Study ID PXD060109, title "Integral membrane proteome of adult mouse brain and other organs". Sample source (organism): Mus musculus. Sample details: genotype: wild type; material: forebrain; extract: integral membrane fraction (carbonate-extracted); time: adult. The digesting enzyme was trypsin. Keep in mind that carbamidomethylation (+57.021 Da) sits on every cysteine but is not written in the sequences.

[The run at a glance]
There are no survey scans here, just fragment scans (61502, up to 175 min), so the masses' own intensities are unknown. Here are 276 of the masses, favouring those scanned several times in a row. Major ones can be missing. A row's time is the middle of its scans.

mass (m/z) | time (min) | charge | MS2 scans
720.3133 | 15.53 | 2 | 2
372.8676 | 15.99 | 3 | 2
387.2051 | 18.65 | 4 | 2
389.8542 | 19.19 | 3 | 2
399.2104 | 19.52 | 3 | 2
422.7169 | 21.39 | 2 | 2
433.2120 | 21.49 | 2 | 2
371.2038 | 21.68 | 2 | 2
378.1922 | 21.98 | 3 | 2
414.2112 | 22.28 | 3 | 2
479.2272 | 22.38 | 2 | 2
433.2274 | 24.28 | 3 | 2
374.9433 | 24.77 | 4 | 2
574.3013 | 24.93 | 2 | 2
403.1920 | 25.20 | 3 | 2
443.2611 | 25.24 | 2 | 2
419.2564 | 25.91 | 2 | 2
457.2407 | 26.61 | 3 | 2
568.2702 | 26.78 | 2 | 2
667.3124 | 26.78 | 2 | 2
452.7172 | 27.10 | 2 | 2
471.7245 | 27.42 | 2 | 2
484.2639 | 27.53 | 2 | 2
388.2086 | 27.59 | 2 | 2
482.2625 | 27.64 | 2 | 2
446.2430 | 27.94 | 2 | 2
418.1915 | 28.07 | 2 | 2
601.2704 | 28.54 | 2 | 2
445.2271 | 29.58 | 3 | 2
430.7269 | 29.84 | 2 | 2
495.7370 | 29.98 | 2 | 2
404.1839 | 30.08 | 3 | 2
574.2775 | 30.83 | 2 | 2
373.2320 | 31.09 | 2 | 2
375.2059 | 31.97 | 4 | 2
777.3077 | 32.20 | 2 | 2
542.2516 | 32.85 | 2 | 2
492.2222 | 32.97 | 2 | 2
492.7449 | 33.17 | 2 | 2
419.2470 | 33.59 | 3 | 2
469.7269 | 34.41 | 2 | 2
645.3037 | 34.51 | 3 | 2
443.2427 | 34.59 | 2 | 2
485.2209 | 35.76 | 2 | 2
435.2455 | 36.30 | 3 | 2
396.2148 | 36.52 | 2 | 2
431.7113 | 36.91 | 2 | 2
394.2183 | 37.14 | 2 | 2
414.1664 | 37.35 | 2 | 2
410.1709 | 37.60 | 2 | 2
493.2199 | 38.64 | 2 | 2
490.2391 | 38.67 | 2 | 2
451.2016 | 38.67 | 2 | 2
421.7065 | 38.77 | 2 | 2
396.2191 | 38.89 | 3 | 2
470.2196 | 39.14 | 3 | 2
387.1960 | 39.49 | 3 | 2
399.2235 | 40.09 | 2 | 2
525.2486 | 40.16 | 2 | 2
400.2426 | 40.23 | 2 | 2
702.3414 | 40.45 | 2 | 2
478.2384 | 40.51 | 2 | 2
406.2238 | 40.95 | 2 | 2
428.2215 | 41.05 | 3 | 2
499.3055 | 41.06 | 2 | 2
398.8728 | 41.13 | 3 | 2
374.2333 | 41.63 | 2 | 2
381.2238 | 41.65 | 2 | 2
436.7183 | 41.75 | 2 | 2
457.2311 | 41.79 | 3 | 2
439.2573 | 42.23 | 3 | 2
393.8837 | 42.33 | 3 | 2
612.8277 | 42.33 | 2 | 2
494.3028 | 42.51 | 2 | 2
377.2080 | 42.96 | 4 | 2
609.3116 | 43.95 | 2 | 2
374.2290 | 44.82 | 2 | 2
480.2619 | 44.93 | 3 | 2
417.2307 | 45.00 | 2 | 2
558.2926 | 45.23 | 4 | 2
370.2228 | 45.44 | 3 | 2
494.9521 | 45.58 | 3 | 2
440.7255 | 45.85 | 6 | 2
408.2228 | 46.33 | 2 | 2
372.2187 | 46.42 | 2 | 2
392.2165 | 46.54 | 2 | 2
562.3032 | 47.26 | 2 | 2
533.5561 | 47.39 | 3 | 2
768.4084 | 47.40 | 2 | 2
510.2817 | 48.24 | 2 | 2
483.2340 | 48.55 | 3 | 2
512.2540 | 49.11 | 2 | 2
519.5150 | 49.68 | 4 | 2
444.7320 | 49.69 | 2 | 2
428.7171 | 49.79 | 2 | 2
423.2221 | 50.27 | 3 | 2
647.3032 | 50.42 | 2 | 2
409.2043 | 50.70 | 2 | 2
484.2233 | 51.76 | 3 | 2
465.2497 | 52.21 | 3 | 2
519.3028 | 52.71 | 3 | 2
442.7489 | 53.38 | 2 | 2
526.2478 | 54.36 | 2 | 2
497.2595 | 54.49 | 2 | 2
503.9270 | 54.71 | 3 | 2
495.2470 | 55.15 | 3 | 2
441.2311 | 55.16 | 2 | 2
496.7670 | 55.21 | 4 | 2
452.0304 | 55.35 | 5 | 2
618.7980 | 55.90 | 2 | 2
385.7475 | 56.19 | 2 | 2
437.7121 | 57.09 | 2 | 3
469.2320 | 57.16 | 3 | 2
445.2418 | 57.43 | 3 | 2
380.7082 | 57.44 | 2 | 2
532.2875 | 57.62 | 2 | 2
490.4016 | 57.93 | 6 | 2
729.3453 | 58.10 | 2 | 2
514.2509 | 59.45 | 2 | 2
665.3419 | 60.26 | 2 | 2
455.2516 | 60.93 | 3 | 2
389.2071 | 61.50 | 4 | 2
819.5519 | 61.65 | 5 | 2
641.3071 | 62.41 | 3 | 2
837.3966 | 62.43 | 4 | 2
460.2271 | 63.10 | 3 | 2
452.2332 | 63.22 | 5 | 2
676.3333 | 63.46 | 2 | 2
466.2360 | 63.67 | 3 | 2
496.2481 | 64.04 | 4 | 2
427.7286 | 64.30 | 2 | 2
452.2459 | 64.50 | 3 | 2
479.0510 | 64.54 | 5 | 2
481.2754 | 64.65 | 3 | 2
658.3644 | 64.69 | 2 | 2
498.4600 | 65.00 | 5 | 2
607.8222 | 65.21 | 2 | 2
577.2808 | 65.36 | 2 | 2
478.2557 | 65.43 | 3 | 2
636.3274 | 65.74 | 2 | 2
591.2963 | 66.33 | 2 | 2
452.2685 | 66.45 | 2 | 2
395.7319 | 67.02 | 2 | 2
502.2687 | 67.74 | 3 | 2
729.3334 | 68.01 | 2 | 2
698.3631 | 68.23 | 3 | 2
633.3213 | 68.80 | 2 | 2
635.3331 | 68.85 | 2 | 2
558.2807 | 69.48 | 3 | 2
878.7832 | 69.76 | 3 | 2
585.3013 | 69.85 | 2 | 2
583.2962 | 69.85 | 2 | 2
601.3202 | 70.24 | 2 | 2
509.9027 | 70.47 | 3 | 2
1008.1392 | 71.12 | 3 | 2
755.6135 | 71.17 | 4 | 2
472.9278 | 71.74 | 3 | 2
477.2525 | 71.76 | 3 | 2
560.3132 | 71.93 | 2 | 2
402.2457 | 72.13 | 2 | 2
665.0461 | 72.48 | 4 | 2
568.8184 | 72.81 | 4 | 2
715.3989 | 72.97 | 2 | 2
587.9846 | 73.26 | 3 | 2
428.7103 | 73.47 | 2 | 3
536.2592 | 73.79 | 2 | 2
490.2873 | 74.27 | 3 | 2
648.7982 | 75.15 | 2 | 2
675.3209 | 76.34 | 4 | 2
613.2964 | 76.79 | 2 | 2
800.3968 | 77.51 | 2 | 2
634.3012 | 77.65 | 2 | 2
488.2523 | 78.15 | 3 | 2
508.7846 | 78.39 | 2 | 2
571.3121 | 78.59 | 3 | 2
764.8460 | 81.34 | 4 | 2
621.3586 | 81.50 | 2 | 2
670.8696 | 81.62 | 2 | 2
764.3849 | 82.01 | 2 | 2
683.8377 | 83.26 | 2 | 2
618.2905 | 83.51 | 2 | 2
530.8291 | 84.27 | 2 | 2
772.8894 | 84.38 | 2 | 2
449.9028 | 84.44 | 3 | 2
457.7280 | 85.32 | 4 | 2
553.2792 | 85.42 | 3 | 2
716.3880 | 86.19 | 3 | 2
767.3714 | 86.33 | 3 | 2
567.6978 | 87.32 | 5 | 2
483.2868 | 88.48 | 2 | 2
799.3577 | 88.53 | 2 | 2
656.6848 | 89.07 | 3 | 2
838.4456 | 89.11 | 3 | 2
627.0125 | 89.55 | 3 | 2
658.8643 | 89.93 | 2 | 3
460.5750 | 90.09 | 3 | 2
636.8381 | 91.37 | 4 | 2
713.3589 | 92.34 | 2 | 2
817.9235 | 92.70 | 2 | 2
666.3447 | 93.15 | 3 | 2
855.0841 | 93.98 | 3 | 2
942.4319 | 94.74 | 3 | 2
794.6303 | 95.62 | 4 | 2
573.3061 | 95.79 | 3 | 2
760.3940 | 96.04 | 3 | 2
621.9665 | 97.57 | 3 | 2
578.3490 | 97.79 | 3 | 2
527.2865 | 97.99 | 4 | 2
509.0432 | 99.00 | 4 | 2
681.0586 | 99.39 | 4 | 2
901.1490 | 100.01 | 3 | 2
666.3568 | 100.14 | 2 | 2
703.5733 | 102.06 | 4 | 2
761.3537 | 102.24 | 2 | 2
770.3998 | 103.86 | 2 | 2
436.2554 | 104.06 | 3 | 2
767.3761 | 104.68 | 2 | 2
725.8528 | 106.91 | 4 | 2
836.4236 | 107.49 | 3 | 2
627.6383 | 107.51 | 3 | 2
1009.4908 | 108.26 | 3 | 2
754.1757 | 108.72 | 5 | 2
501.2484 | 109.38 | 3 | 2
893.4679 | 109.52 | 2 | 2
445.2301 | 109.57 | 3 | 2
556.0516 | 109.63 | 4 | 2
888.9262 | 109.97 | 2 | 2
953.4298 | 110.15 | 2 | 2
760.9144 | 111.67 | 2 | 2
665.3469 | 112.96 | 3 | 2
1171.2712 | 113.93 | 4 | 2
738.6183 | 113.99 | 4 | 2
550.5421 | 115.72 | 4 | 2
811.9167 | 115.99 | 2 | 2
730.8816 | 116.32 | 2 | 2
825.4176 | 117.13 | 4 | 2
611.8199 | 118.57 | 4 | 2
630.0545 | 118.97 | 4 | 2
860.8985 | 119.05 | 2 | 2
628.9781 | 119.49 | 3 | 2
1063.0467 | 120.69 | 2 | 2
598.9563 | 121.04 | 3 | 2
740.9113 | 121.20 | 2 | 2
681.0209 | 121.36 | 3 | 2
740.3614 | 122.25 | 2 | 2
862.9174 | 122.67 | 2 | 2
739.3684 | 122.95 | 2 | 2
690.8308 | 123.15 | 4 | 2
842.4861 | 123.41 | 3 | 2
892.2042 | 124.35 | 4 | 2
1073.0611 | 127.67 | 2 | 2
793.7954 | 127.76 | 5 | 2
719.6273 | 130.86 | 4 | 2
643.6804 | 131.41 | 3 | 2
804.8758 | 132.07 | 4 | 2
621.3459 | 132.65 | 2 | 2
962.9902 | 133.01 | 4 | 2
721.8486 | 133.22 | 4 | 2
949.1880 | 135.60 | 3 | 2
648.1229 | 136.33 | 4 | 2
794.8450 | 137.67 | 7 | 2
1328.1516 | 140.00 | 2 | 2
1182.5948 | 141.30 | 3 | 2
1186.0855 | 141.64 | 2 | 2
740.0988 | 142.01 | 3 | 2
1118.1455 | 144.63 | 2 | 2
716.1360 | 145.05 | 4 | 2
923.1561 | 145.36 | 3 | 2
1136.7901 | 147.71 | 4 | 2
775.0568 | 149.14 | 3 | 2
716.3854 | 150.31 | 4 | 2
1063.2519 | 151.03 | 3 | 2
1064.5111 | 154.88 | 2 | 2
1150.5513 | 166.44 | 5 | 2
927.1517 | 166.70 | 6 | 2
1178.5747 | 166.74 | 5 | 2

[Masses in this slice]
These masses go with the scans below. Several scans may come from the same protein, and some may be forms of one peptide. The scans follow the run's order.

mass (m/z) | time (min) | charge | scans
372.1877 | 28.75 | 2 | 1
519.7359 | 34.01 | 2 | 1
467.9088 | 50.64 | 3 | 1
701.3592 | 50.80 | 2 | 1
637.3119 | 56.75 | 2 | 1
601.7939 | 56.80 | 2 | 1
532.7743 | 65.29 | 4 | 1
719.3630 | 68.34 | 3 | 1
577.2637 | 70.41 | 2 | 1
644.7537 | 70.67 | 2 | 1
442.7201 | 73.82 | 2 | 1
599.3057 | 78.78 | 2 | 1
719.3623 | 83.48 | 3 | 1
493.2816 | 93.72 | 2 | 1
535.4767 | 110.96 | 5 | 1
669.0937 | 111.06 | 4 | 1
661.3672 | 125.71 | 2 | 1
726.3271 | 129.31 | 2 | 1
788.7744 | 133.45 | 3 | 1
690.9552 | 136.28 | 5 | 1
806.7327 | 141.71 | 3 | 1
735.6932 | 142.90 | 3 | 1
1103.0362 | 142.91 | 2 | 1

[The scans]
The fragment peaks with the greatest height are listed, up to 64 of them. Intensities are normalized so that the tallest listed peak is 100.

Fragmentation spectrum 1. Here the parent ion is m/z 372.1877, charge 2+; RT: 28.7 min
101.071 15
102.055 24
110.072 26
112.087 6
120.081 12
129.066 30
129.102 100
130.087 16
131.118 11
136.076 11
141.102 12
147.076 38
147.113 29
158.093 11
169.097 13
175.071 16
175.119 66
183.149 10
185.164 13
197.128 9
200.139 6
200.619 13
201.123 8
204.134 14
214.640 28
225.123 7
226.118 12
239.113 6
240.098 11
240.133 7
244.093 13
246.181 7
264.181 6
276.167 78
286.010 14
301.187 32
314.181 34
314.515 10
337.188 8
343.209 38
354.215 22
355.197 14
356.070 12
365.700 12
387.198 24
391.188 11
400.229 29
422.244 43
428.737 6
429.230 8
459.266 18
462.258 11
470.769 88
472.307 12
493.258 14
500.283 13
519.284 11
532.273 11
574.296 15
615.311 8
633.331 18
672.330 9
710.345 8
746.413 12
Hits:
1) AGDLPDR (confidence 0.98)
Protein: Sodium- and chloride-dependent GABA transporter 1 (Slc6a1, P31648)
Fragment ions: 175.119 (y1), 129.066 (b2), 387.198 (y3), 101.071 (a2), 500.283 (y4), 244.093 (b3), 158.093 (y1-NH3), 672.330 (y6), 615.311 (y5), 112.087 (imm. R-NH3)

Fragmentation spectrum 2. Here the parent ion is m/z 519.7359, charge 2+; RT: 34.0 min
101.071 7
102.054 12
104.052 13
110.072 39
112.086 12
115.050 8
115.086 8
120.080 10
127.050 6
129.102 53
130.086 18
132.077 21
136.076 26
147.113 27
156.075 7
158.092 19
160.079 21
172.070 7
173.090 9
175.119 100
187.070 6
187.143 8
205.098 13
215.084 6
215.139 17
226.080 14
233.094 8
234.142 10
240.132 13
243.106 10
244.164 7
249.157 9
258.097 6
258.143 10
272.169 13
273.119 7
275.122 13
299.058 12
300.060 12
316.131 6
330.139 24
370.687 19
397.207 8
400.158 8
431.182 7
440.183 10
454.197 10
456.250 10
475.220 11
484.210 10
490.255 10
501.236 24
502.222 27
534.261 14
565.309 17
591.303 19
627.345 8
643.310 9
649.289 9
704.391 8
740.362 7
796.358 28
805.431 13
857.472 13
Hits:
1) NQFDHYSK (confidence 0.99)
Protein: Acetylcholinesterase (Ache, P21836)
Fragment ions: 129.102 (y1-H2O), 110.072 (imm. H), 796.358 (y6), 147.113 (y1), 136.076 (imm. Y), 130.086 (y1-NH3), 226.080 (b2-NH3), 534.261 (y4), 234.142 (y2), 120.080 (imm. F), 454.197 (y7-NH3++), 243.106 (b2), 649.289 (y5), 397.207 (y3), 400.158 (internal FDH), 101.071 (imm. Q)

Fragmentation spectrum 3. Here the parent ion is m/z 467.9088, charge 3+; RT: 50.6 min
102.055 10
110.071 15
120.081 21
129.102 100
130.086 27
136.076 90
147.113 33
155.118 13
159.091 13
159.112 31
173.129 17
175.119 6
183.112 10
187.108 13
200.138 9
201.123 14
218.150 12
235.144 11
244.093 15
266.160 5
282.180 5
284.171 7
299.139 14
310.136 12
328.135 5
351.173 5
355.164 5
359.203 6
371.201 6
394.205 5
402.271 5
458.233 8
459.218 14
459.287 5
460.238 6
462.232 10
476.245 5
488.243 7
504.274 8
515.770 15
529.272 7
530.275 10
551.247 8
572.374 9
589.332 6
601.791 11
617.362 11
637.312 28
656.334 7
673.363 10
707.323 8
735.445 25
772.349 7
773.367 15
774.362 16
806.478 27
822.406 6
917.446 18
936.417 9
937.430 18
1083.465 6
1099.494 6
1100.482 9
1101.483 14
Hits:
1) KAGDLPDRDTWK (confidence 0.90)
Protein: Sodium- and chloride-dependent GABA transporter 1 (Slc6a1, P31648)
Fragment ions: 129.102 (y1-H2O), 147.113 (y1), 637.312 (y11++), 130.086 (y1-NH3), 120.081 (b3-H2O++), 917.446 (y7), 515.770 (y8++), 244.093 (internal AGD), 159.091 (imm. W), 601.791 (y10++), 462.232 (prec-NH3+++), 183.112 (b2-NH3), 200.138 (b2), 355.164 (b4-NH3)

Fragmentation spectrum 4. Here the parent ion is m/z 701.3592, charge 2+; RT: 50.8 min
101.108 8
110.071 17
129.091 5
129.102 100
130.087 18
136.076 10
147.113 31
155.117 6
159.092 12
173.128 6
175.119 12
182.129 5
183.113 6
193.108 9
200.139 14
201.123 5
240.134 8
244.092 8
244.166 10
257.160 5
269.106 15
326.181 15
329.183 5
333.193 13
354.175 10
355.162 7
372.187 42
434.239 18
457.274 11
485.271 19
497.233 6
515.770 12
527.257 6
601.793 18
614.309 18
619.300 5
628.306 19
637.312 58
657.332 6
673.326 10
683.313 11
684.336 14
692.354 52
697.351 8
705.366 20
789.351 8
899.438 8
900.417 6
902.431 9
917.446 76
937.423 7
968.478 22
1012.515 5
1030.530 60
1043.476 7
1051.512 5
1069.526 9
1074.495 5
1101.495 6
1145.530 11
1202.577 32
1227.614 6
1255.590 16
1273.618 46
The same neutral mass as scan 3, at another charge and at about the same time. Recurring here: scan 3's b2, y1, y7, y8++, y10++ and y11++.
Hits:
1) KAGDLPDRDTWK (confidence 0.99)
Protein: Sodium- and chloride-dependent GABA transporter 1 (Slc6a1, P31648)
Fragment ions: 129.102 (y1-H2O), 917.446 (y7), 1030.530 (y8), 637.312 (y11++), 692.354 (prec-H2O++), 1273.618 (y11), 372.187 (b4), 1202.577 (y10), 147.113 (y1), 968.478 (b9), 705.366 (y5), 485.271 (b5), 628.306 (b11++), 434.239 (y3), 130.087 (y1-NH3), 601.793 (y10++), 200.139 (b2), 333.193 (y2), 159.092 (imm. W), 515.770 (y8++), 457.274 (a5), 354.175 (b4-H2O), 1069.526 (b10), 101.108 (a1), 697.351 (b7), 244.092 (internal AGD), 240.134 (b3-NH3), 899.438 (y7-H2O), 355.162 (b4-NH3), 900.417 (y7-NH3), 183.113 (b2-NH3), 1051.512 (b10-H2O), 619.300 (b11-H2O++), 182.129 (b2-H2O), 257.160 (b3), 1012.515 (y8-H2O)

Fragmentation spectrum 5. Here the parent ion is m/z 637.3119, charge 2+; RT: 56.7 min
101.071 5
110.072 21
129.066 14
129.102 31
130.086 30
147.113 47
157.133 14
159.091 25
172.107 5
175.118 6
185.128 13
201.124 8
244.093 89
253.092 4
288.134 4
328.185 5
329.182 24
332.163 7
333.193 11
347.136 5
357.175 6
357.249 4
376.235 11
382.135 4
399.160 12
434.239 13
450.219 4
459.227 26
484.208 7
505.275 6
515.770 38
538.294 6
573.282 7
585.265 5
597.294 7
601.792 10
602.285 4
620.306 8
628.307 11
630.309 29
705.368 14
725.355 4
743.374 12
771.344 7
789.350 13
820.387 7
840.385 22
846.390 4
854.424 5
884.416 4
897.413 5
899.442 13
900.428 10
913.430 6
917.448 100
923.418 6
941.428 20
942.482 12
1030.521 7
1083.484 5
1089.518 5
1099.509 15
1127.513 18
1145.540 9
Relative to scan 4, the neutral mass is about 128.09 Da lighter. Shared peaks include scan 4's y1, y2, y3, y5, y7, y8, y8++ and y10++. Shifted by that mass: that scan's b3 to 129.066 (b2 here), b4 to 244.093 (b3 here), b5 to 357.175 (b4 here), b9 to 840.385 (b8 here), b10 to 941.428 (b9 here).
Hits:
1) AGDLPDRDTWK (confidence 0.99)
Protein: Sodium- and chloride-dependent GABA transporter 1 (Slc6a1, P31648)
Fragment ions: 917.448 (y7), 244.093 (b3), 147.113 (y1), 515.770 (y8++), 129.102 (y1-H2O), 130.086 (y1-NH3), 459.227 (y7++), 159.091 (imm. W), 329.182 (a4), 840.385 (b8), 941.428 (b9), 1127.513 (b10), 1099.509 (a10), 705.368 (y5), 129.066 (b2), 434.239 (y3), 899.442 (y7-H2O), 333.193 (y2), 628.307 (prec-H2O++), 601.792 (y10++), 900.428 (y7-NH3), 1145.540 (y9), 771.344 (internal PDRDTW), 1030.521 (y8), 820.387 (y6), 573.282 (y9++), 913.430 (a9), 923.418 (b9-H2O), 357.175 (b4), 101.071 (a2), 585.265 (internal PDRDT), 450.219 (y7-H2O++), 288.134 (internal TW), 725.355 (b7)

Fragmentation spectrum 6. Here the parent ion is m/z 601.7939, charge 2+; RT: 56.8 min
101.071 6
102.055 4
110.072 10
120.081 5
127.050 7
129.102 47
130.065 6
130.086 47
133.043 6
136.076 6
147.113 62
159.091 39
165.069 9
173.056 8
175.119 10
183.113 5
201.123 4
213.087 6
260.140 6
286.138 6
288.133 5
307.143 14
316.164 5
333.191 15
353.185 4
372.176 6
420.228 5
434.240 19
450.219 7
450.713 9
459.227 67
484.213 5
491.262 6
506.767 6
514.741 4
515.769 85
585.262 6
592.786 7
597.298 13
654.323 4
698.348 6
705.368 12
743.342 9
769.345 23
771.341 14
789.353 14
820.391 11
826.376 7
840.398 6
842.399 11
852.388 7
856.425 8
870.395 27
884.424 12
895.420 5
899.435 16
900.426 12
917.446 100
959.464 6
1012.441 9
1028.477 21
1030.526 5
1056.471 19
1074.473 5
Compared with scan 5, this peptide measures about 71.04 Da lighter. Shared peaks include scan 5's y2, y3, y5, y6, y7, y7++, y8 and y8++. Shifted by that mass: scan 5's b3 to 173.056 (b2 here), b4 to 286.138 (b3 here), b7 to 654.323 (b6 here), b8 to 769.345 (b7 here), b9 to 870.395 (b8 here).
Hits:
1) GDLPDRDTWK (confidence 0.99)
Protein: Sodium- and chloride-dependent GABA transporter 1 (Slc6a1, P31648)
Fragment ions: 917.446 (y7), 515.769 (y8++), 459.227 (y7++), 147.113 (y1), 130.086 (y1-NH3), 129.102 (y1-H2O), 159.091 (imm. W), 870.395 (b8), 769.345 (b7), 1028.477 (a9), 434.240 (y3), 1056.471 (b9), 899.435 (y7-H2O), 333.191 (y2), 771.341 (internal PDRDTW), 900.426 (y7-NH3), 705.368 (y5), 820.391 (y6), 842.399 (a8), 450.713 (y7-NH3++), 173.056 (b2), 592.786 (prec-H2O++), 450.219 (y7-H2O++), 852.388 (b8-H2O), 506.767 (y8-H2O++), 260.140 (internal TW-CO), 585.262 (internal PDRDT), 213.087 (internal PD), 286.138 (b3), 288.133 (internal TW), 316.164 (y2-NH3), 1030.526 (y8), 484.213 (internal PDRD), 654.323 (b6), 353.185 (y5++)

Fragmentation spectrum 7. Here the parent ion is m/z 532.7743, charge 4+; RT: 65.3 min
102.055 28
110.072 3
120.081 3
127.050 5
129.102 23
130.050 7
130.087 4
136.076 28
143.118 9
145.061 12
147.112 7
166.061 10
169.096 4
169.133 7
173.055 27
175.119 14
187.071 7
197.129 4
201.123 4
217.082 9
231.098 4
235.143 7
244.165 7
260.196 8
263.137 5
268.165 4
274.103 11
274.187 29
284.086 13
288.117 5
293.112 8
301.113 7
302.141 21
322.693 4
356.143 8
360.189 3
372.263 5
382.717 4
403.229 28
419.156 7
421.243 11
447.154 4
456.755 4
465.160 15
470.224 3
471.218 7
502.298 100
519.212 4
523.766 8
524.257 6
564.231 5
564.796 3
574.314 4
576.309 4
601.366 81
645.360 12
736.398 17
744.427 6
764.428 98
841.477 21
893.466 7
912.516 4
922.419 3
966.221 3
Hits:
1) VADGQISTEVSEAPVASDKPK (confidence 0.90)
Protein: Sodium- and chloride-dependent GABA transporter 1 (Slc6a1, P31648)
Fragment ions: 102.055 (imm. E), 129.102 (y1-H2O), 841.477 (y8), 645.360 (y6), 421.243 (y8++), 143.118 (a2), 244.165 (y2), 471.218 (b5), 147.112 (y1), 235.143 (y4-H2O++), 893.466 (y17++), 744.427 (y7), 372.263 (y3), 912.516 (y9), 456.755 (y9++), 574.314 (y5), 130.087 (y1-NH3), 564.796 (y11++)

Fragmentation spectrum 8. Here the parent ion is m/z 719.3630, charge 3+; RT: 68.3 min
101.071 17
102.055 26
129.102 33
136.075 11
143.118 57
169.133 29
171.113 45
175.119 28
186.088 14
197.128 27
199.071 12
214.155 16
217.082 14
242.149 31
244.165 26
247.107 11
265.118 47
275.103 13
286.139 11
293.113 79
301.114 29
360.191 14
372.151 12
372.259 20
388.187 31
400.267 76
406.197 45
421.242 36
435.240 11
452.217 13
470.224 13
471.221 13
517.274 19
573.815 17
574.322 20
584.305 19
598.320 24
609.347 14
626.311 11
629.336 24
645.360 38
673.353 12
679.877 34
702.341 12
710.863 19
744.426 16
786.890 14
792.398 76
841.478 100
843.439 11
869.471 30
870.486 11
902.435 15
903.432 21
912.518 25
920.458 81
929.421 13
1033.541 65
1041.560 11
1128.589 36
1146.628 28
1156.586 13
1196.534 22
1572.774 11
Against scan 7, this peptide measures about 28.00 Da heavier. The peaks in common include scan 7's y2, y3, y5, y6, y7, y8, y8++ and y9.
Hits:
1) VADGQIS[+27.9949]TEVSEAPVASDKPK (confidence 0.55)
2) VADGQIST[+27.9949]EVSEAPVASDKPK (confidence 0.30)
3) other (confidence 0.15)
Protein: Sodium- and chloride-dependent GABA transporter 1 (Slc6a1, P31648)
Fragment ions (first sequence): 841.478 (y8), 143.118 (a2), 171.113 (b2), 645.360 (y6), 1128.589 (y11), 421.242 (y8++), 129.102 (y1-H2O), 301.114 (internal DGQ), 244.165 (y2), 102.055 (imm. E), 912.518 (y9), 598.320 (internal PVASDK), 574.322 (y5), 372.259 (y3), 584.305 (b6), 101.071 (imm. Q), 744.426 (y7), 786.890 (y15++), 929.421 (b9), 470.224 (internal PVASD), 471.221 (b5), 372.151 (internal ADGQ), 1041.560 (y10), 286.139 (b3), 1572.774 (y15), 843.439 (y16++)

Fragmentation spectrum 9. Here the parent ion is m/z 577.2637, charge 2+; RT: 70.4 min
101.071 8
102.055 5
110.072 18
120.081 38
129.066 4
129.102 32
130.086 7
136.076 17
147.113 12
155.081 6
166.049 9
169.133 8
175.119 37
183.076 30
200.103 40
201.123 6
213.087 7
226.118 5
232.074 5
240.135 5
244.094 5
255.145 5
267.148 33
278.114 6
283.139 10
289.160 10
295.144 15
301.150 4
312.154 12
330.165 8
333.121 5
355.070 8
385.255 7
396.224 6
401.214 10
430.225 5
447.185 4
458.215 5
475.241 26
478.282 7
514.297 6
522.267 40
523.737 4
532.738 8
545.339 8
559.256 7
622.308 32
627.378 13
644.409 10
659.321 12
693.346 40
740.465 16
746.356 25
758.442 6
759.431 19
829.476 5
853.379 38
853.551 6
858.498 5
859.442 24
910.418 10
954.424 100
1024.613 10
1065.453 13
Hits:
1) AQTCAFWNR (confidence 0.99)
Protein: Acetylcholinesterase (Ache, P21836)
Fragment ions: 954.424 (y7), 693.346 (y5), 200.103 (b2), 120.081 (imm. F), 853.379 (y6), 175.119 (y1), 622.308 (y4), 183.076 (b2-NH3), 475.241 (y3), 1065.453 (y8-NH3), 283.139 (b3-H2O), 289.160 (y2), 532.738 (y8-H2O++), 101.071 (imm. Q), 333.121 (internal TCA), 458.215 (y3-NH3), 232.074 (internal CA), 301.150 (b3)

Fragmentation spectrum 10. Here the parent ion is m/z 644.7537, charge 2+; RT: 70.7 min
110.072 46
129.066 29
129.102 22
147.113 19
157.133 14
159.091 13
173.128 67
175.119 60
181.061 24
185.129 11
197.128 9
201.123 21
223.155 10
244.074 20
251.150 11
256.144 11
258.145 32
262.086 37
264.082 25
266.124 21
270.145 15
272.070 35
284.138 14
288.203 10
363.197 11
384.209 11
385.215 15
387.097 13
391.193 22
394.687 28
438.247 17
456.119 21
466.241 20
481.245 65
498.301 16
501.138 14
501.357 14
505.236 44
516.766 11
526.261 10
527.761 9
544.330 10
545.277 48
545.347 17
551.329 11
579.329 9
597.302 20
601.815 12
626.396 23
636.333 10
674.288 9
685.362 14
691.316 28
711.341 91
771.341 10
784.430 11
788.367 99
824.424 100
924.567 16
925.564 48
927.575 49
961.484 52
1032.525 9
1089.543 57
Hits:
1) [-17.0265]-QCDNPWNTDR (confidence 0.99)
Protein: Sodium- and chloride-dependent GABA transporter 1 (Slc6a1, P31648)
Fragment ions: 788.367 (y6), 175.119 (y1), 505.236 (y4), 272.070 (b2), 691.316 (y5), 394.687 (y6++), 391.193 (y3), 244.074 (a2), 501.138 (b4), 387.097 (b3), 159.091 (imm. W), 771.341 (y6-NH3), 674.288 (y5-NH3)

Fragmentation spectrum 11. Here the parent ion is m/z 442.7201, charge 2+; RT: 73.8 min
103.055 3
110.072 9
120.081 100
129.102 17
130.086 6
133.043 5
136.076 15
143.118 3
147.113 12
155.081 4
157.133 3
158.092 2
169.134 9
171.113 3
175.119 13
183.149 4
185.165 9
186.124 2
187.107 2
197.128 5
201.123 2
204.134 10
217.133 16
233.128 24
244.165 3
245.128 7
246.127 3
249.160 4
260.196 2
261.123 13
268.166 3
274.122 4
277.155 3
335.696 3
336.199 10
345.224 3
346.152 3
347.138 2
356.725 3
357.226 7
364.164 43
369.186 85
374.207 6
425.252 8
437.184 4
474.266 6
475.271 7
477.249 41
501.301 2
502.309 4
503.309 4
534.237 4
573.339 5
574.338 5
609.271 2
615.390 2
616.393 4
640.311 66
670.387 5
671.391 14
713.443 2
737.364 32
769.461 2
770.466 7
Hits:
1) FPYLCGK (confidence 0.99)
Protein: Sodium- and chloride-dependent GABA transporter 1 (Slc6a1, P31648)
Fragment ions: 120.081 (imm. F), 369.186 (y6++), 640.311 (y5), 364.164 (y3), 477.249 (y4), 737.364 (y6), 233.128 (internal PY-CO), 129.102 (y1-H2O), 217.133 (a2), 136.076 (imm. Y), 261.123 (internal PY), 147.113 (y1), 204.134 (y2), 245.128 (b2), 130.086 (y1-NH3), 374.207 (internal PYL), 133.043 (imm. C(cam)), 437.184 (internal YLC), 534.237 (internal PYLC), 274.122 (internal LC), 249.160 (internal YL-CO), 346.152 (y3-H2O), 246.127 (internal LC-CO), 277.155 (internal YL), 187.107 (y2-NH3), 186.124 (y2-H2O), 347.138 (y3-NH3)
Apparently also in the isolation window: VLPVELGR [z=2] - 175.119 (y1), 345.224 (y3), 474.266 (y4), 573.339 (y5), 670.387 (y6)

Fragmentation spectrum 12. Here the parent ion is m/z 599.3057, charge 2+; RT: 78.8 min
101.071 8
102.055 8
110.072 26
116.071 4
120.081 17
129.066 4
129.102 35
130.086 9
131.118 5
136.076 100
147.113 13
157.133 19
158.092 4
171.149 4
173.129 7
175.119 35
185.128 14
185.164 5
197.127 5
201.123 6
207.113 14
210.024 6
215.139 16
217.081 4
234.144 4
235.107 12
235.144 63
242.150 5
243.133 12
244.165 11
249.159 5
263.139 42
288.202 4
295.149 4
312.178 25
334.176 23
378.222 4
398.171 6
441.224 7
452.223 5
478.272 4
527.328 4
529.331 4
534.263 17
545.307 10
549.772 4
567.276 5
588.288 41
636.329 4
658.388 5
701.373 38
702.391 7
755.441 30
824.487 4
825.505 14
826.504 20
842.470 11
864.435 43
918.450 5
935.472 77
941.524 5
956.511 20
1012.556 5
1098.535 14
Hits:
1) VYAYIFEHR (confidence 0.99)
Protein: Acetylcholinesterase (Ache, P21836)
Fragment ions: 136.076 (imm. Y), 935.472 (y7), 235.144 (a2), 864.435 (y6), 263.139 (b2), 588.288 (y4), 701.373 (y5), 175.119 (y1), 110.072 (imm. H), 312.178 (y2), 334.176 (b3), 120.081 (imm. F), 207.113 (internal YA-CO), 1098.535 (y8), 235.107 (internal YA), 102.055 (imm. E), 441.224 (y3), 398.171 (internal YAY), 918.450 (y7-NH3), 158.092 (y1-NH3), 549.772 (y8++), 295.149 (y2-NH3)
Apparently also in the isolation window: LENSPLGEALR [z=2] - 243.133 (b2), 288.202 (y2), 545.307 (y5), 658.388 (y6), 755.441 (y7), 842.470 (y8), 956.511 (y9)

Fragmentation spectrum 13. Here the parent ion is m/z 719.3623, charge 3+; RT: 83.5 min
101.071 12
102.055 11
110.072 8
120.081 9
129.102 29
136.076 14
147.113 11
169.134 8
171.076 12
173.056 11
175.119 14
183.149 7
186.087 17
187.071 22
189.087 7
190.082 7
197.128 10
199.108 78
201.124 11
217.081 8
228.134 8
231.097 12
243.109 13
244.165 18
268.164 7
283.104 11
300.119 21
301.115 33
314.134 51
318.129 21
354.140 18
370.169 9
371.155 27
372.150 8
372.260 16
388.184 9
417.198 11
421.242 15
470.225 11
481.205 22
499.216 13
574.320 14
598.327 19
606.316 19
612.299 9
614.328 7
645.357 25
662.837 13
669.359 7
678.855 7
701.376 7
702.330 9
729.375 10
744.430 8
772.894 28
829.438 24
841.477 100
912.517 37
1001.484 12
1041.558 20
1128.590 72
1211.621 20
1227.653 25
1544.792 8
Relative to scan 7, this peptide measures about 28.00 Da heavier. Recurring here: that scan's y2, y3, y5, y6, y7, y8, y8++ and y9. Moved by the same mass: scan 7's b5 to 499.216.
Hits:
1) [+27.9949]-VADGQISTEVSEAPVASDKPK (confidence 0.85)
2) other (confidence 0.15)
Protein: Sodium- and chloride-dependent GABA transporter 1 (Slc6a1, P31648)
Fragment ions: 841.477 (y8), 199.108 (b2), 1128.590 (y11), 314.134 (b3), 912.517 (y9), 301.115 (internal DGQ), 129.102 (y1-H2O), 772.894 (y15++), 371.155 (b4), 645.357 (y6), 1227.653 (y12), 829.438 (y16++), 481.205 (b5-H2O), 187.071 (internal AD), 318.129 (internal STE), 300.119 (internal STE-H2O), 1041.558 (y10), 244.165 (y2), 186.087 (internal GQ), 372.260 (y3), 421.242 (y8++), 574.320 (y5), 499.216 (b5), 101.071 (imm. Q), 231.097 (internal TE), 171.076 (internal ST-H2O), 417.198 (internal STEV), 147.113 (y1), 173.056 (internal DG), 102.055 (imm. E), 201.124 (internal IS), 470.225 (internal PVASD), 729.375 (y14++), 197.128 (internal PV), 612.299 (b6), 169.134 (internal PV-CO), 217.081 (internal SE), 744.430 (y7), 372.150 (internal ADGQ), 1544.792 (y15), 614.328 (y12++), 268.164 (internal APV), 189.087 (internal ST), 678.855 (y13++)

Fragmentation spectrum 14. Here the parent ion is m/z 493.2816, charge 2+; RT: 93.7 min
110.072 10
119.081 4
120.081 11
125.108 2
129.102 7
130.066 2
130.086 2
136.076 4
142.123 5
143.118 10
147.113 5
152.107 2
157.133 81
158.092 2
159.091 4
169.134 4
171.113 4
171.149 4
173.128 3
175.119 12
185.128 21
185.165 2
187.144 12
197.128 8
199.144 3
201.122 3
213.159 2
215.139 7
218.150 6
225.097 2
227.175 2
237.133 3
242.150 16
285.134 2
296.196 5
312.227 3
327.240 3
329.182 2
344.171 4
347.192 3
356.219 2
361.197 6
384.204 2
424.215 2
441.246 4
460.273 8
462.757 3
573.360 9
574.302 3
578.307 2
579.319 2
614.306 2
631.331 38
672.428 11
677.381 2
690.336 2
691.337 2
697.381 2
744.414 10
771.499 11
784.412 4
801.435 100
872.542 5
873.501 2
Hits:
1) AIGLGNVWR (confidence 0.99)
Protein: Sodium- and chloride-dependent GABA transporter 1 (Slc6a1, P31648)
Fragment ions: 801.435 (y7), 157.133 (a2), 631.331 (y5), 185.128 (b2), 242.150 (b3), 175.119 (y1), 143.118 (internal IG-CO), 744.414 (y6), 361.197 (y2), 344.171 (y2-NH3), 159.091 (imm. W), 171.113 (internal IG), 784.412 (y7-NH3), 158.092 (y1-NH3), 614.306 (y5-NH3)

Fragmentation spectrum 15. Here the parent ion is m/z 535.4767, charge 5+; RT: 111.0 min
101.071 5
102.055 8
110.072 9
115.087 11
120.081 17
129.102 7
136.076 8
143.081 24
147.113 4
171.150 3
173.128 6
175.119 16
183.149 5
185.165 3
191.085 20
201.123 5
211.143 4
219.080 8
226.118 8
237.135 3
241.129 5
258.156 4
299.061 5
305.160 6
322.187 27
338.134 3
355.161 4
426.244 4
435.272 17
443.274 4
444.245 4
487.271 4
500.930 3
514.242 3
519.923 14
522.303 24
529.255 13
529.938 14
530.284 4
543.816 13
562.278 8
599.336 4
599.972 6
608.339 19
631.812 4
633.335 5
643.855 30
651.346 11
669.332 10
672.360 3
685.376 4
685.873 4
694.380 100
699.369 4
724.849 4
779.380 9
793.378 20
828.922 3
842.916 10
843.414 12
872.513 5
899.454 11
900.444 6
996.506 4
Hits:
1) TRPAQDLVDHEWHVLPQESIFR (confidence 0.99)
Protein: Acetylcholinesterase (Ache, P21836)
Fragment ions: 322.187 (y2), 522.303 (y4), 793.378 (b13++), 435.272 (y3), 120.081 (imm. F), 175.119 (y1), 529.255 (b13+++), 843.414 (b14++ 13C), 899.454 (b15++), 651.346 (y5), 669.332 (b6), 842.916 (b14++), 110.072 (imm. H), 562.278 (b14+++), 102.055 (imm. E), 305.160 (y2-NH3), 599.972 (b15+++), 101.071 (imm. Q), 633.335 (y5-H2O), 241.129 (b2-NH3), 724.849 (b12++), 355.161 (internal PQE), 631.812 (b11++), 258.156 (b2), 426.244 (b4), 996.506 (b9)

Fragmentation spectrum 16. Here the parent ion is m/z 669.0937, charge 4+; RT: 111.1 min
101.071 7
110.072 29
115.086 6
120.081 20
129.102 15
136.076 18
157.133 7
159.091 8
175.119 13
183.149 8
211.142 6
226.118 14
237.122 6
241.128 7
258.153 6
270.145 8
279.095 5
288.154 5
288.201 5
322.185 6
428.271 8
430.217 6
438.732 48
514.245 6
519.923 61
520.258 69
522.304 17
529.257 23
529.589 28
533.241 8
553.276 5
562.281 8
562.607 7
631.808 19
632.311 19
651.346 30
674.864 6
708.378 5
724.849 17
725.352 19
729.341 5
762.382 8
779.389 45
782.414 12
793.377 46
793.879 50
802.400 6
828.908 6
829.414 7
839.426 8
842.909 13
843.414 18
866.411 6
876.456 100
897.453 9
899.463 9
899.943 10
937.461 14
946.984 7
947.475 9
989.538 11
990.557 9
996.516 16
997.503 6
Same neutral mass as scan 15, at another charge and at about the same time. Shared peaks include scan 15's b13+++, b14++, b14+++, b15++, y1, y2, y4 and y5.
Hits:
1) TRPAQDLVDHEWHVLPQESIFR (confidence 0.99)
Protein: Acetylcholinesterase (Ache, P21836)
Fragment ions: 876.456 (y7), 793.879 (b13++ 13C), 438.732 (y7++), 793.377 (b13++), 651.346 (y5), 110.072 (imm. H), 529.589 (b13+++ 13C), 529.257 (b13+++), 120.081 (imm. F), 632.311 (b11++ 13C), 725.352 (b12++ 13C), 631.808 (b11++), 843.414 (b14++ 13C), 522.304 (y4), 724.849 (b12++), 996.516 (b9), 937.461 (y15-H2O++), 226.118 (internal PQ), 842.909 (b14++), 175.119 (y1), 782.414 (b7), 989.538 (y8), 899.463 (b15++), 762.382 (y6-NH3), 183.149 (internal LP-CO), 562.281 (b14+++), 159.091 (imm. W), 839.426 (y13++), 101.071 (imm. Q), 241.128 (b2-NH3), 430.217 (y7-NH3++), 258.153 (b2), 322.185 (y2), 211.142 (internal LP)

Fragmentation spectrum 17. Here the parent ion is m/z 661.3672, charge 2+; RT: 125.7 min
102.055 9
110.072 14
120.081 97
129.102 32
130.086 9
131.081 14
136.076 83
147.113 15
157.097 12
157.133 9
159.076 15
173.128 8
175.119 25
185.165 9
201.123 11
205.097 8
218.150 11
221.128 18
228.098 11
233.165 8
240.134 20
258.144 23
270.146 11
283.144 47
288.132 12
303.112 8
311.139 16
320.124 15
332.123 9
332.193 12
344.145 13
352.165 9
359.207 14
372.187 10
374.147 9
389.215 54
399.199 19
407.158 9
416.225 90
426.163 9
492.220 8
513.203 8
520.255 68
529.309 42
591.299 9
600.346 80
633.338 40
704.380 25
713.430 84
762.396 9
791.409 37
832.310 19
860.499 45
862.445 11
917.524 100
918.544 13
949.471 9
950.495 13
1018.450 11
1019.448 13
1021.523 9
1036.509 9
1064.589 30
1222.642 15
Hits:
1) VGTFGFLALPGSR (confidence 0.99)
Protein: Acetylcholinesterase (Ache, P21836)
Fragment ions: 917.524 (y9), 120.081 (imm. F), 416.225 (y4), 713.430 (y7), 600.346 (y6), 860.499 (y8), 529.309 (y5), 129.102 (a2), 1064.589 (y10), 704.380 (b7-H2O), 175.119 (y1), 258.144 (b3), 240.134 (b3-H2O), 399.199 (y4-NH3), 159.076 (internal GT), 131.081 (internal GT-CO), 157.097 (b2), 352.165 (internal FGF), 205.097 (internal FG)
Apparently also in the isolation window: YFDSFGDLSSASAIMGNAK [z=3] - 147.113 (y1), 218.150 (y2), 311.139 (b2), 332.193 (y3), 389.215 (y4), 426.163 (b3), 520.255 (y5), 633.338 (y6), 791.409 (y8), 832.310 (b7), 862.445 (y9), 949.471 (y10), 1036.509 (y11)

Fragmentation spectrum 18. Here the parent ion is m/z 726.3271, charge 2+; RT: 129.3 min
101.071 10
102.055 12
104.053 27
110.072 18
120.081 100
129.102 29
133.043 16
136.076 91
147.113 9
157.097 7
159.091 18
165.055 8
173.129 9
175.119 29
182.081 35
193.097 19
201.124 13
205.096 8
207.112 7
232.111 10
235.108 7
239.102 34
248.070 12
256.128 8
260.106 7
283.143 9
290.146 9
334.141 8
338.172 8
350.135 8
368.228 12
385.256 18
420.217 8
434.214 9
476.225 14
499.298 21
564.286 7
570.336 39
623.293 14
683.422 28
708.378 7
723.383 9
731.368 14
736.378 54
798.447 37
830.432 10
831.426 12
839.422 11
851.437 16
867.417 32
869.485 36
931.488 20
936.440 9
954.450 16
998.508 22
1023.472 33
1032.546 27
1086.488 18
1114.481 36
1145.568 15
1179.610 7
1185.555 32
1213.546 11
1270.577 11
Hits:
1) GRFDFLMSCVGY (confidence 0.99)
Protein: Sodium- and chloride-dependent GABA transporter 1 (Slc6a1, P31648)
Fragment ions: 120.081 (imm. F), 136.076 (imm. Y), 736.378 (b6), 1114.481 (b9), 182.081 (y1), 239.102 (y2), 867.417 (b7), 1185.555 (a10), 129.102 (internal VG-CO), 104.053 (imm. M), 1086.488 (a9), 133.043 (imm. C(cam)), 954.450 (b8), 623.293 (b5), 476.225 (b4), 248.070 (internal SC), 839.422 (a7), 1270.577 (b11), 1213.546 (b10), 232.111 (internal CV-CO), 434.214 (b7++), 936.440 (b8-H2O), 338.172 (y3), 708.378 (a6), 260.106 (internal CV), 157.097 (internal VG)

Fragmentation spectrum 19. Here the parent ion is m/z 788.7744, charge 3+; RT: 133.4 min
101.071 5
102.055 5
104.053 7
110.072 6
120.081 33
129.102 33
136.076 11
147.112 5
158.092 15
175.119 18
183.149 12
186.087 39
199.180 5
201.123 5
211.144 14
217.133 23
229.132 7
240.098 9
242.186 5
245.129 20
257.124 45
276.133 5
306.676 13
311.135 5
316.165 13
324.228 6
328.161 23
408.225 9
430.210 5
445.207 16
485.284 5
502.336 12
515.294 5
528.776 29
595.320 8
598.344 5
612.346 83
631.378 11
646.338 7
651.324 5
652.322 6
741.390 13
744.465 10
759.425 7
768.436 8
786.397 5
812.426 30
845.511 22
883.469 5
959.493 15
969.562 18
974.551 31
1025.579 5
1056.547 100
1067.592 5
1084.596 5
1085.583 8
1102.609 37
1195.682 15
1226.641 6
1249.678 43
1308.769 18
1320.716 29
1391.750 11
Hits:
1) LKAPGGPVSAFLGIPFAEPPVGSR (confidence 0.90)
Protein: Acetylcholinesterase (Ache, P21836)
Fragment ions: 1056.547 (y10), 612.346 (y6), 120.081 (imm. F), 812.426 (y8), 528.776 (y10++), 217.133 (internal PF-CO), 245.129 (internal PF), 175.119 (y1), 1308.769 (b14), 445.207 (internal PFAE), 158.092 (y1-NH3), 959.493 (y9), 1195.682 (b13), 211.144 (internal IP), 741.390 (y7), 316.165 (internal PFA), 306.676 (y6++), 183.149 (internal IP-CO), 408.225 (internal PGGPV), 595.320 (y6-NH3), 768.436 (b16-NH3++), 598.344 (b13++), 242.186 (b2), 515.294 (y5), 1025.579 (b11), 102.055 (imm. E)

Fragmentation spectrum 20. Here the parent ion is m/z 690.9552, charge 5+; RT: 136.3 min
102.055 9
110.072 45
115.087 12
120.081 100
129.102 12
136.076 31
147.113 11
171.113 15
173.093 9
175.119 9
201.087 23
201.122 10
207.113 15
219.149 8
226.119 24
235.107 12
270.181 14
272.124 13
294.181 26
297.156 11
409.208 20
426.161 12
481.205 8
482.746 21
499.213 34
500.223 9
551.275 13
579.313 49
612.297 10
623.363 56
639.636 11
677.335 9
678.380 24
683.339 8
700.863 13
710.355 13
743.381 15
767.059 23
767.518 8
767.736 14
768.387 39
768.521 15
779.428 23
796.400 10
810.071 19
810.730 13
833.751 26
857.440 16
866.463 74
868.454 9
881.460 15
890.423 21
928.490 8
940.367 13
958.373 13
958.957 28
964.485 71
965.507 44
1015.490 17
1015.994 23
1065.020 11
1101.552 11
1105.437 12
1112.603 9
Hits:
1) IGVPQASDLAAEAVVLHYTDWLHPEDPTHLR (confidence 0.99)
Protein: Acetylcholinesterase (Ache, P21836)
Fragment ions: 964.485 (y8), 623.363 (y5), 110.072 (imm. H), 768.387 (b8), 499.213 (internal PQASD), 136.076 (imm. Y), 958.957 (y15++), 833.751 (y21+++), 226.119 (internal PQ), 1015.994 (y16++ 13C), 201.087 (internal AE), 767.059 (y19+++), 482.746 (y8++), 890.423 (y14++), 810.071 (y20+++), 1015.490 (y16++), 857.440 (y22+++), 743.381 (y18+++), 171.113 (b2), 270.181 (b3), 710.355 (y17+++), 272.124 (internal AAE), 700.863 (y11++), 551.275 (y9++), 1065.020 (y17++), 639.636 (y15+++), 297.156 (internal PQA), 1101.552 (y9), 612.297 (internal PQASDL), 173.093 (internal AE-CO), 102.055 (imm. E), 677.335 (y16+++), 175.119 (y1)
Apparently also in the isolation window: YADDSFTSAFVSTVGIDFK [z=3] - 147.113 (y1), 235.107 (b2), 294.181 (y2), 409.208 (y3), 579.313 (y5), 678.380 (y6), 779.428 (y7), 866.463 (y8), 958.373 (b9), 1112.603 (y10)

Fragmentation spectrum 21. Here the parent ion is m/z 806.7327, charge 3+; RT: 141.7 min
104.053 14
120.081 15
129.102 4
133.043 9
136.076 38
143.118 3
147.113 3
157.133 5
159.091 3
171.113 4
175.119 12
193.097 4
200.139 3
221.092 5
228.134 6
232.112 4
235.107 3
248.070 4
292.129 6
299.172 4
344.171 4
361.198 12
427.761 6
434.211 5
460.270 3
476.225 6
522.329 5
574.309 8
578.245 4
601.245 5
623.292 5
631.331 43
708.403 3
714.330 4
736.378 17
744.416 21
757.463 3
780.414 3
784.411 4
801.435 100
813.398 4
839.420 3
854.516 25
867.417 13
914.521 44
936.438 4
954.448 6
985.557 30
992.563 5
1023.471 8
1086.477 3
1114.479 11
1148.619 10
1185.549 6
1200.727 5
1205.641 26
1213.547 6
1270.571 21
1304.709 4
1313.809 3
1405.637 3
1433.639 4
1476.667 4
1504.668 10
Compared with scan 18, this peptide measures about 966.54 Da heavier. Shared peaks include that scan's b5, b6, b7, b7++, b8, b9, b10 and b11. Shifted by that mass: scan 18's y1 to 1148.619 (y10 here), y2 to 1205.641 (y11 here), y3 to 1304.709 (y12 here).
Hits:
1) GRFDFLMSCVGYAIGLGNVWR (confidence 0.99)
Protein: Sodium- and chloride-dependent GABA transporter 1 (Slc6a1, P31648)
Fragment ions: 801.435 (y7), 914.521 (y8), 631.331 (y5), 136.076 (imm. Y), 985.557 (y9), 1205.641 (y11), 744.416 (y6), 1270.571 (b11), 736.378 (b6), 120.081 (imm. F), 104.053 (imm. M), 867.417 (b7), 361.198 (b3), 175.119 (y1), 1114.479 (b9), 1504.668 (b13), 1148.619 (y10), 133.043 (imm. C(cam)), 574.309 (y4), 1185.549 (a10), 954.448 (b8), 228.134 (internal GLG), 1213.547 (b10), 476.225 (b4), 292.129 (internal GYA), 221.092 (internal GY), 623.292 (b5), 434.211 (b7++), 1433.639 (b12), 193.097 (internal GY-CO), 1476.667 (a13), 936.438 (b8-H2O), 344.171 (b3-NH3), 1304.709 (y12), 784.411 (y7-NH3), 171.113 (internal IG), 248.070 (internal SC), 235.107 (internal YA), 460.270 (y3), 159.091 (imm. W), 839.420 (a7), 143.118 (internal IG-CO), 1405.637 (a12)

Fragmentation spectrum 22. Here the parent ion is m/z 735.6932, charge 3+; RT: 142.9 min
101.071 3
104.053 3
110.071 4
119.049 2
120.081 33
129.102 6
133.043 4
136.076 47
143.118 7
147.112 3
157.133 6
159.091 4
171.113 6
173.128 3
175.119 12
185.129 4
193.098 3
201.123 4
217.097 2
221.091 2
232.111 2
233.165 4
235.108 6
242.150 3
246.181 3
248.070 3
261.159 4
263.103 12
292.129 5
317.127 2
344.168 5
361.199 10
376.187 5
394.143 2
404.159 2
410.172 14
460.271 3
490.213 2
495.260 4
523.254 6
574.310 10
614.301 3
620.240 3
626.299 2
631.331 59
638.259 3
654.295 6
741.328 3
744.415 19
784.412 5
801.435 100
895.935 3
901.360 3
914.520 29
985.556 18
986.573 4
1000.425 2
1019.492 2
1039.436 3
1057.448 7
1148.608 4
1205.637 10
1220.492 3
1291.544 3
Compared with scan 21, this peptide measures about 213.12 Da lighter. Recurring here: that scan's y3, y4, y5, y6, y7, y8, y9 and y11. Moved by the same mass: scan 21's b4 to 263.103 (b2 here), b5 to 410.172 (b3 here), b6 to 523.254 (b4 here), b7 to 654.295 (b5 here), b8 to 741.328 (b6 here).
Hits:
1) FDFLMSCVGYAIGLGNVWR (confidence 0.99)
Protein: Sodium- and chloride-dependent GABA transporter 1 (Slc6a1, P31648)
Fragment ions: 801.435 (y7), 631.331 (y5), 136.076 (imm. Y), 120.081 (imm. F), 914.520 (y8), 744.415 (y6), 985.556 (y9), 410.172 (b3), 175.119 (y1), 263.103 (b2), 574.310 (y4), 361.199 (y2), 1205.637 (y11), 1057.448 (b9), 143.118 (internal IG-CO), 157.133 (internal AI-CO), 235.108 (a2), 171.113 (internal IG), 523.254 (b4), 654.295 (b5), 292.129 (internal GYA), 344.168 (y2-NH3), 376.187 (internal DFL), 784.412 (y7-NH3), 261.159 (internal FL), 495.260 (a4), 133.043 (imm. C(cam)), 233.165 (internal FL-CO), 185.129 (internal AI), 159.091 (imm. W), 193.098 (internal GY-CO), 460.271 (y3), 104.053 (imm. M), 1291.544 (b11), 242.150 (internal AIG), 901.360 (b7), 1039.436 (b9-H2O), 248.070 (internal SC), 614.301 (y5-NH3), 741.328 (b6), 317.127 (internal CVG), 1000.425 (b8), 404.159 (internal SCVG), 221.091 (internal GY), 626.299 (a5)

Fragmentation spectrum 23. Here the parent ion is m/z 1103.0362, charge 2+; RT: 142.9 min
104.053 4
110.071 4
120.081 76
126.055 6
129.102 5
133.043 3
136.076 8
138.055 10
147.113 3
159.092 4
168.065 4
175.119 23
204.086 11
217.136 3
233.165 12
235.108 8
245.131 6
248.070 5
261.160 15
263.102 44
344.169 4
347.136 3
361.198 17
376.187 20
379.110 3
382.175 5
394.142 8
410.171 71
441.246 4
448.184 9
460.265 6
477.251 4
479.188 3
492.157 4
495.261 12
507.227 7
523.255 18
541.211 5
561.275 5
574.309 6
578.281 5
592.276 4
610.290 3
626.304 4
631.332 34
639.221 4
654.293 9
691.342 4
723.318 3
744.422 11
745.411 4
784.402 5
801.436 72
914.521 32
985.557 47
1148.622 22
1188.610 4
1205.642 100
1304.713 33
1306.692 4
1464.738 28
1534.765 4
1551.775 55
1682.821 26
The same neutral mass as scan 22, at another charge and at about the same time. The peaks in common include scan 22's y3, y4, y5, y6, y7, y8, y9 and y11.
Hits:
1) FDFLMSCVGYAIGLGNVWR (confidence 0.99)
Protein: Sodium- and chloride-dependent GABA transporter 1 (Slc6a1, P31648)
Fragment ions: 1205.642 (y11), 120.081 (imm. F), 801.436 (y7), 410.171 (b3), 1551.775 (y14), 985.557 (y9), 263.102 (b2), 631.332 (y5), 1304.713 (y12), 914.521 (y8), 1464.738 (y13), 1682.821 (y15), 175.119 (y1), 1148.622 (y10), 376.187 (internal DFL), 523.255 (b4), 361.198 (y2), 261.160 (internal FL), 233.165 (internal FL-CO), 495.261 (a4), 744.422 (y6), 654.293 (b5), 136.076 (imm. Y), 235.108 (a2), 507.227 (internal DFLM), 245.131 (internal LM), 574.309 (y4), 460.265 (y3), 382.175 (a3), 248.070 (internal SC), 344.169 (y2-NH3), 159.092 (imm. W), 1188.610 (y11-NH3), 104.053 (imm. M), 626.304 (a5), 379.110 (internal MSC), 133.043 (imm. C(cam)), 347.136 (internal SCV), 723.318 (b6-H2O), 217.136 (internal LM-CO)

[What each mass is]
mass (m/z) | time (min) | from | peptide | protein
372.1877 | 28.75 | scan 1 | AGDLPDR | Slc6a1
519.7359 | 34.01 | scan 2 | NQFDHYSK | Ache
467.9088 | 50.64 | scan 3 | KAGDLPDRDTWK | Slc6a1
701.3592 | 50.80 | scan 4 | KAGDLPDRDTWK | Slc6a1
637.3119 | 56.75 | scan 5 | AGDLPDRDTWK | Slc6a1
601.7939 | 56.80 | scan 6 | GDLPDRDTWK | Slc6a1
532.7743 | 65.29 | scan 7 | VADGQISTEVSEAPVASDKPK | Slc6a1
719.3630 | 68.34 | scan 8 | VADGQIS[+27.9949]TEVSEAPVASDKPK (site uncertain) | Slc6a1
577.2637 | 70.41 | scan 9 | AQTCAFWNR | Ache
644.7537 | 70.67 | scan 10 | [-17.0265]-QCDNPWNTDR | Slc6a1
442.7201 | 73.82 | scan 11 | FPYLCGK | Slc6a1
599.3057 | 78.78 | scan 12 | VYAYIFEHR | Ache
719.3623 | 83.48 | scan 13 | [+27.9949]-VADGQISTEVSEAPVASDKPK | Slc6a1
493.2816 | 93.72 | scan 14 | AIGLGNVWR | Slc6a1
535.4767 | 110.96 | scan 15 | TRPAQDLVDHEWHVLPQESIFR | Ache
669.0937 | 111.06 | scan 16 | TRPAQDLVDHEWHVLPQESIFR | Ache
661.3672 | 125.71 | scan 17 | VGTFGFLALPGSR | Ache
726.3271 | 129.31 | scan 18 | GRFDFLMSCVGY | Slc6a1
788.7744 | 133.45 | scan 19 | LKAPGGPVSAFLGIPFAEPPVGSR | Ache
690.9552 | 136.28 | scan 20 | IGVPQASDLAAEAVVLHYTDWLHPEDPTHLR | Ache
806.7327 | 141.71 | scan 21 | GRFDFLMSCVGYAIGLGNVWR | Slc6a1
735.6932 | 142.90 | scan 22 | FDFLMSCVGYAIGLGNVWR | Slc6a1
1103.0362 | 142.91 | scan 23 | FDFLMSCVGYAIGLGNVWR | Slc6a1

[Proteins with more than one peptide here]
- Scans 1, 3, 4, 5, 6, 7, 8, 10, 11, 13, 14, 18, 21, 22 and 23: 11 peptides of Sodium- and chloride-dependent GABA transporter 1 (Slc6a1, P31648). These scans cover residues 8-28, 37-76 and 163-172 of its 599 residues.
- Scans 2, 9, 12, 15, 16, 17, 19 and 20: 7 peptides of Acetylcholinesterase (Ache, P21836). These scans cover residues 53-76, 184-196, 306-327, 396-426, 456-464, 557-565 and 600-607 of its 614 residues.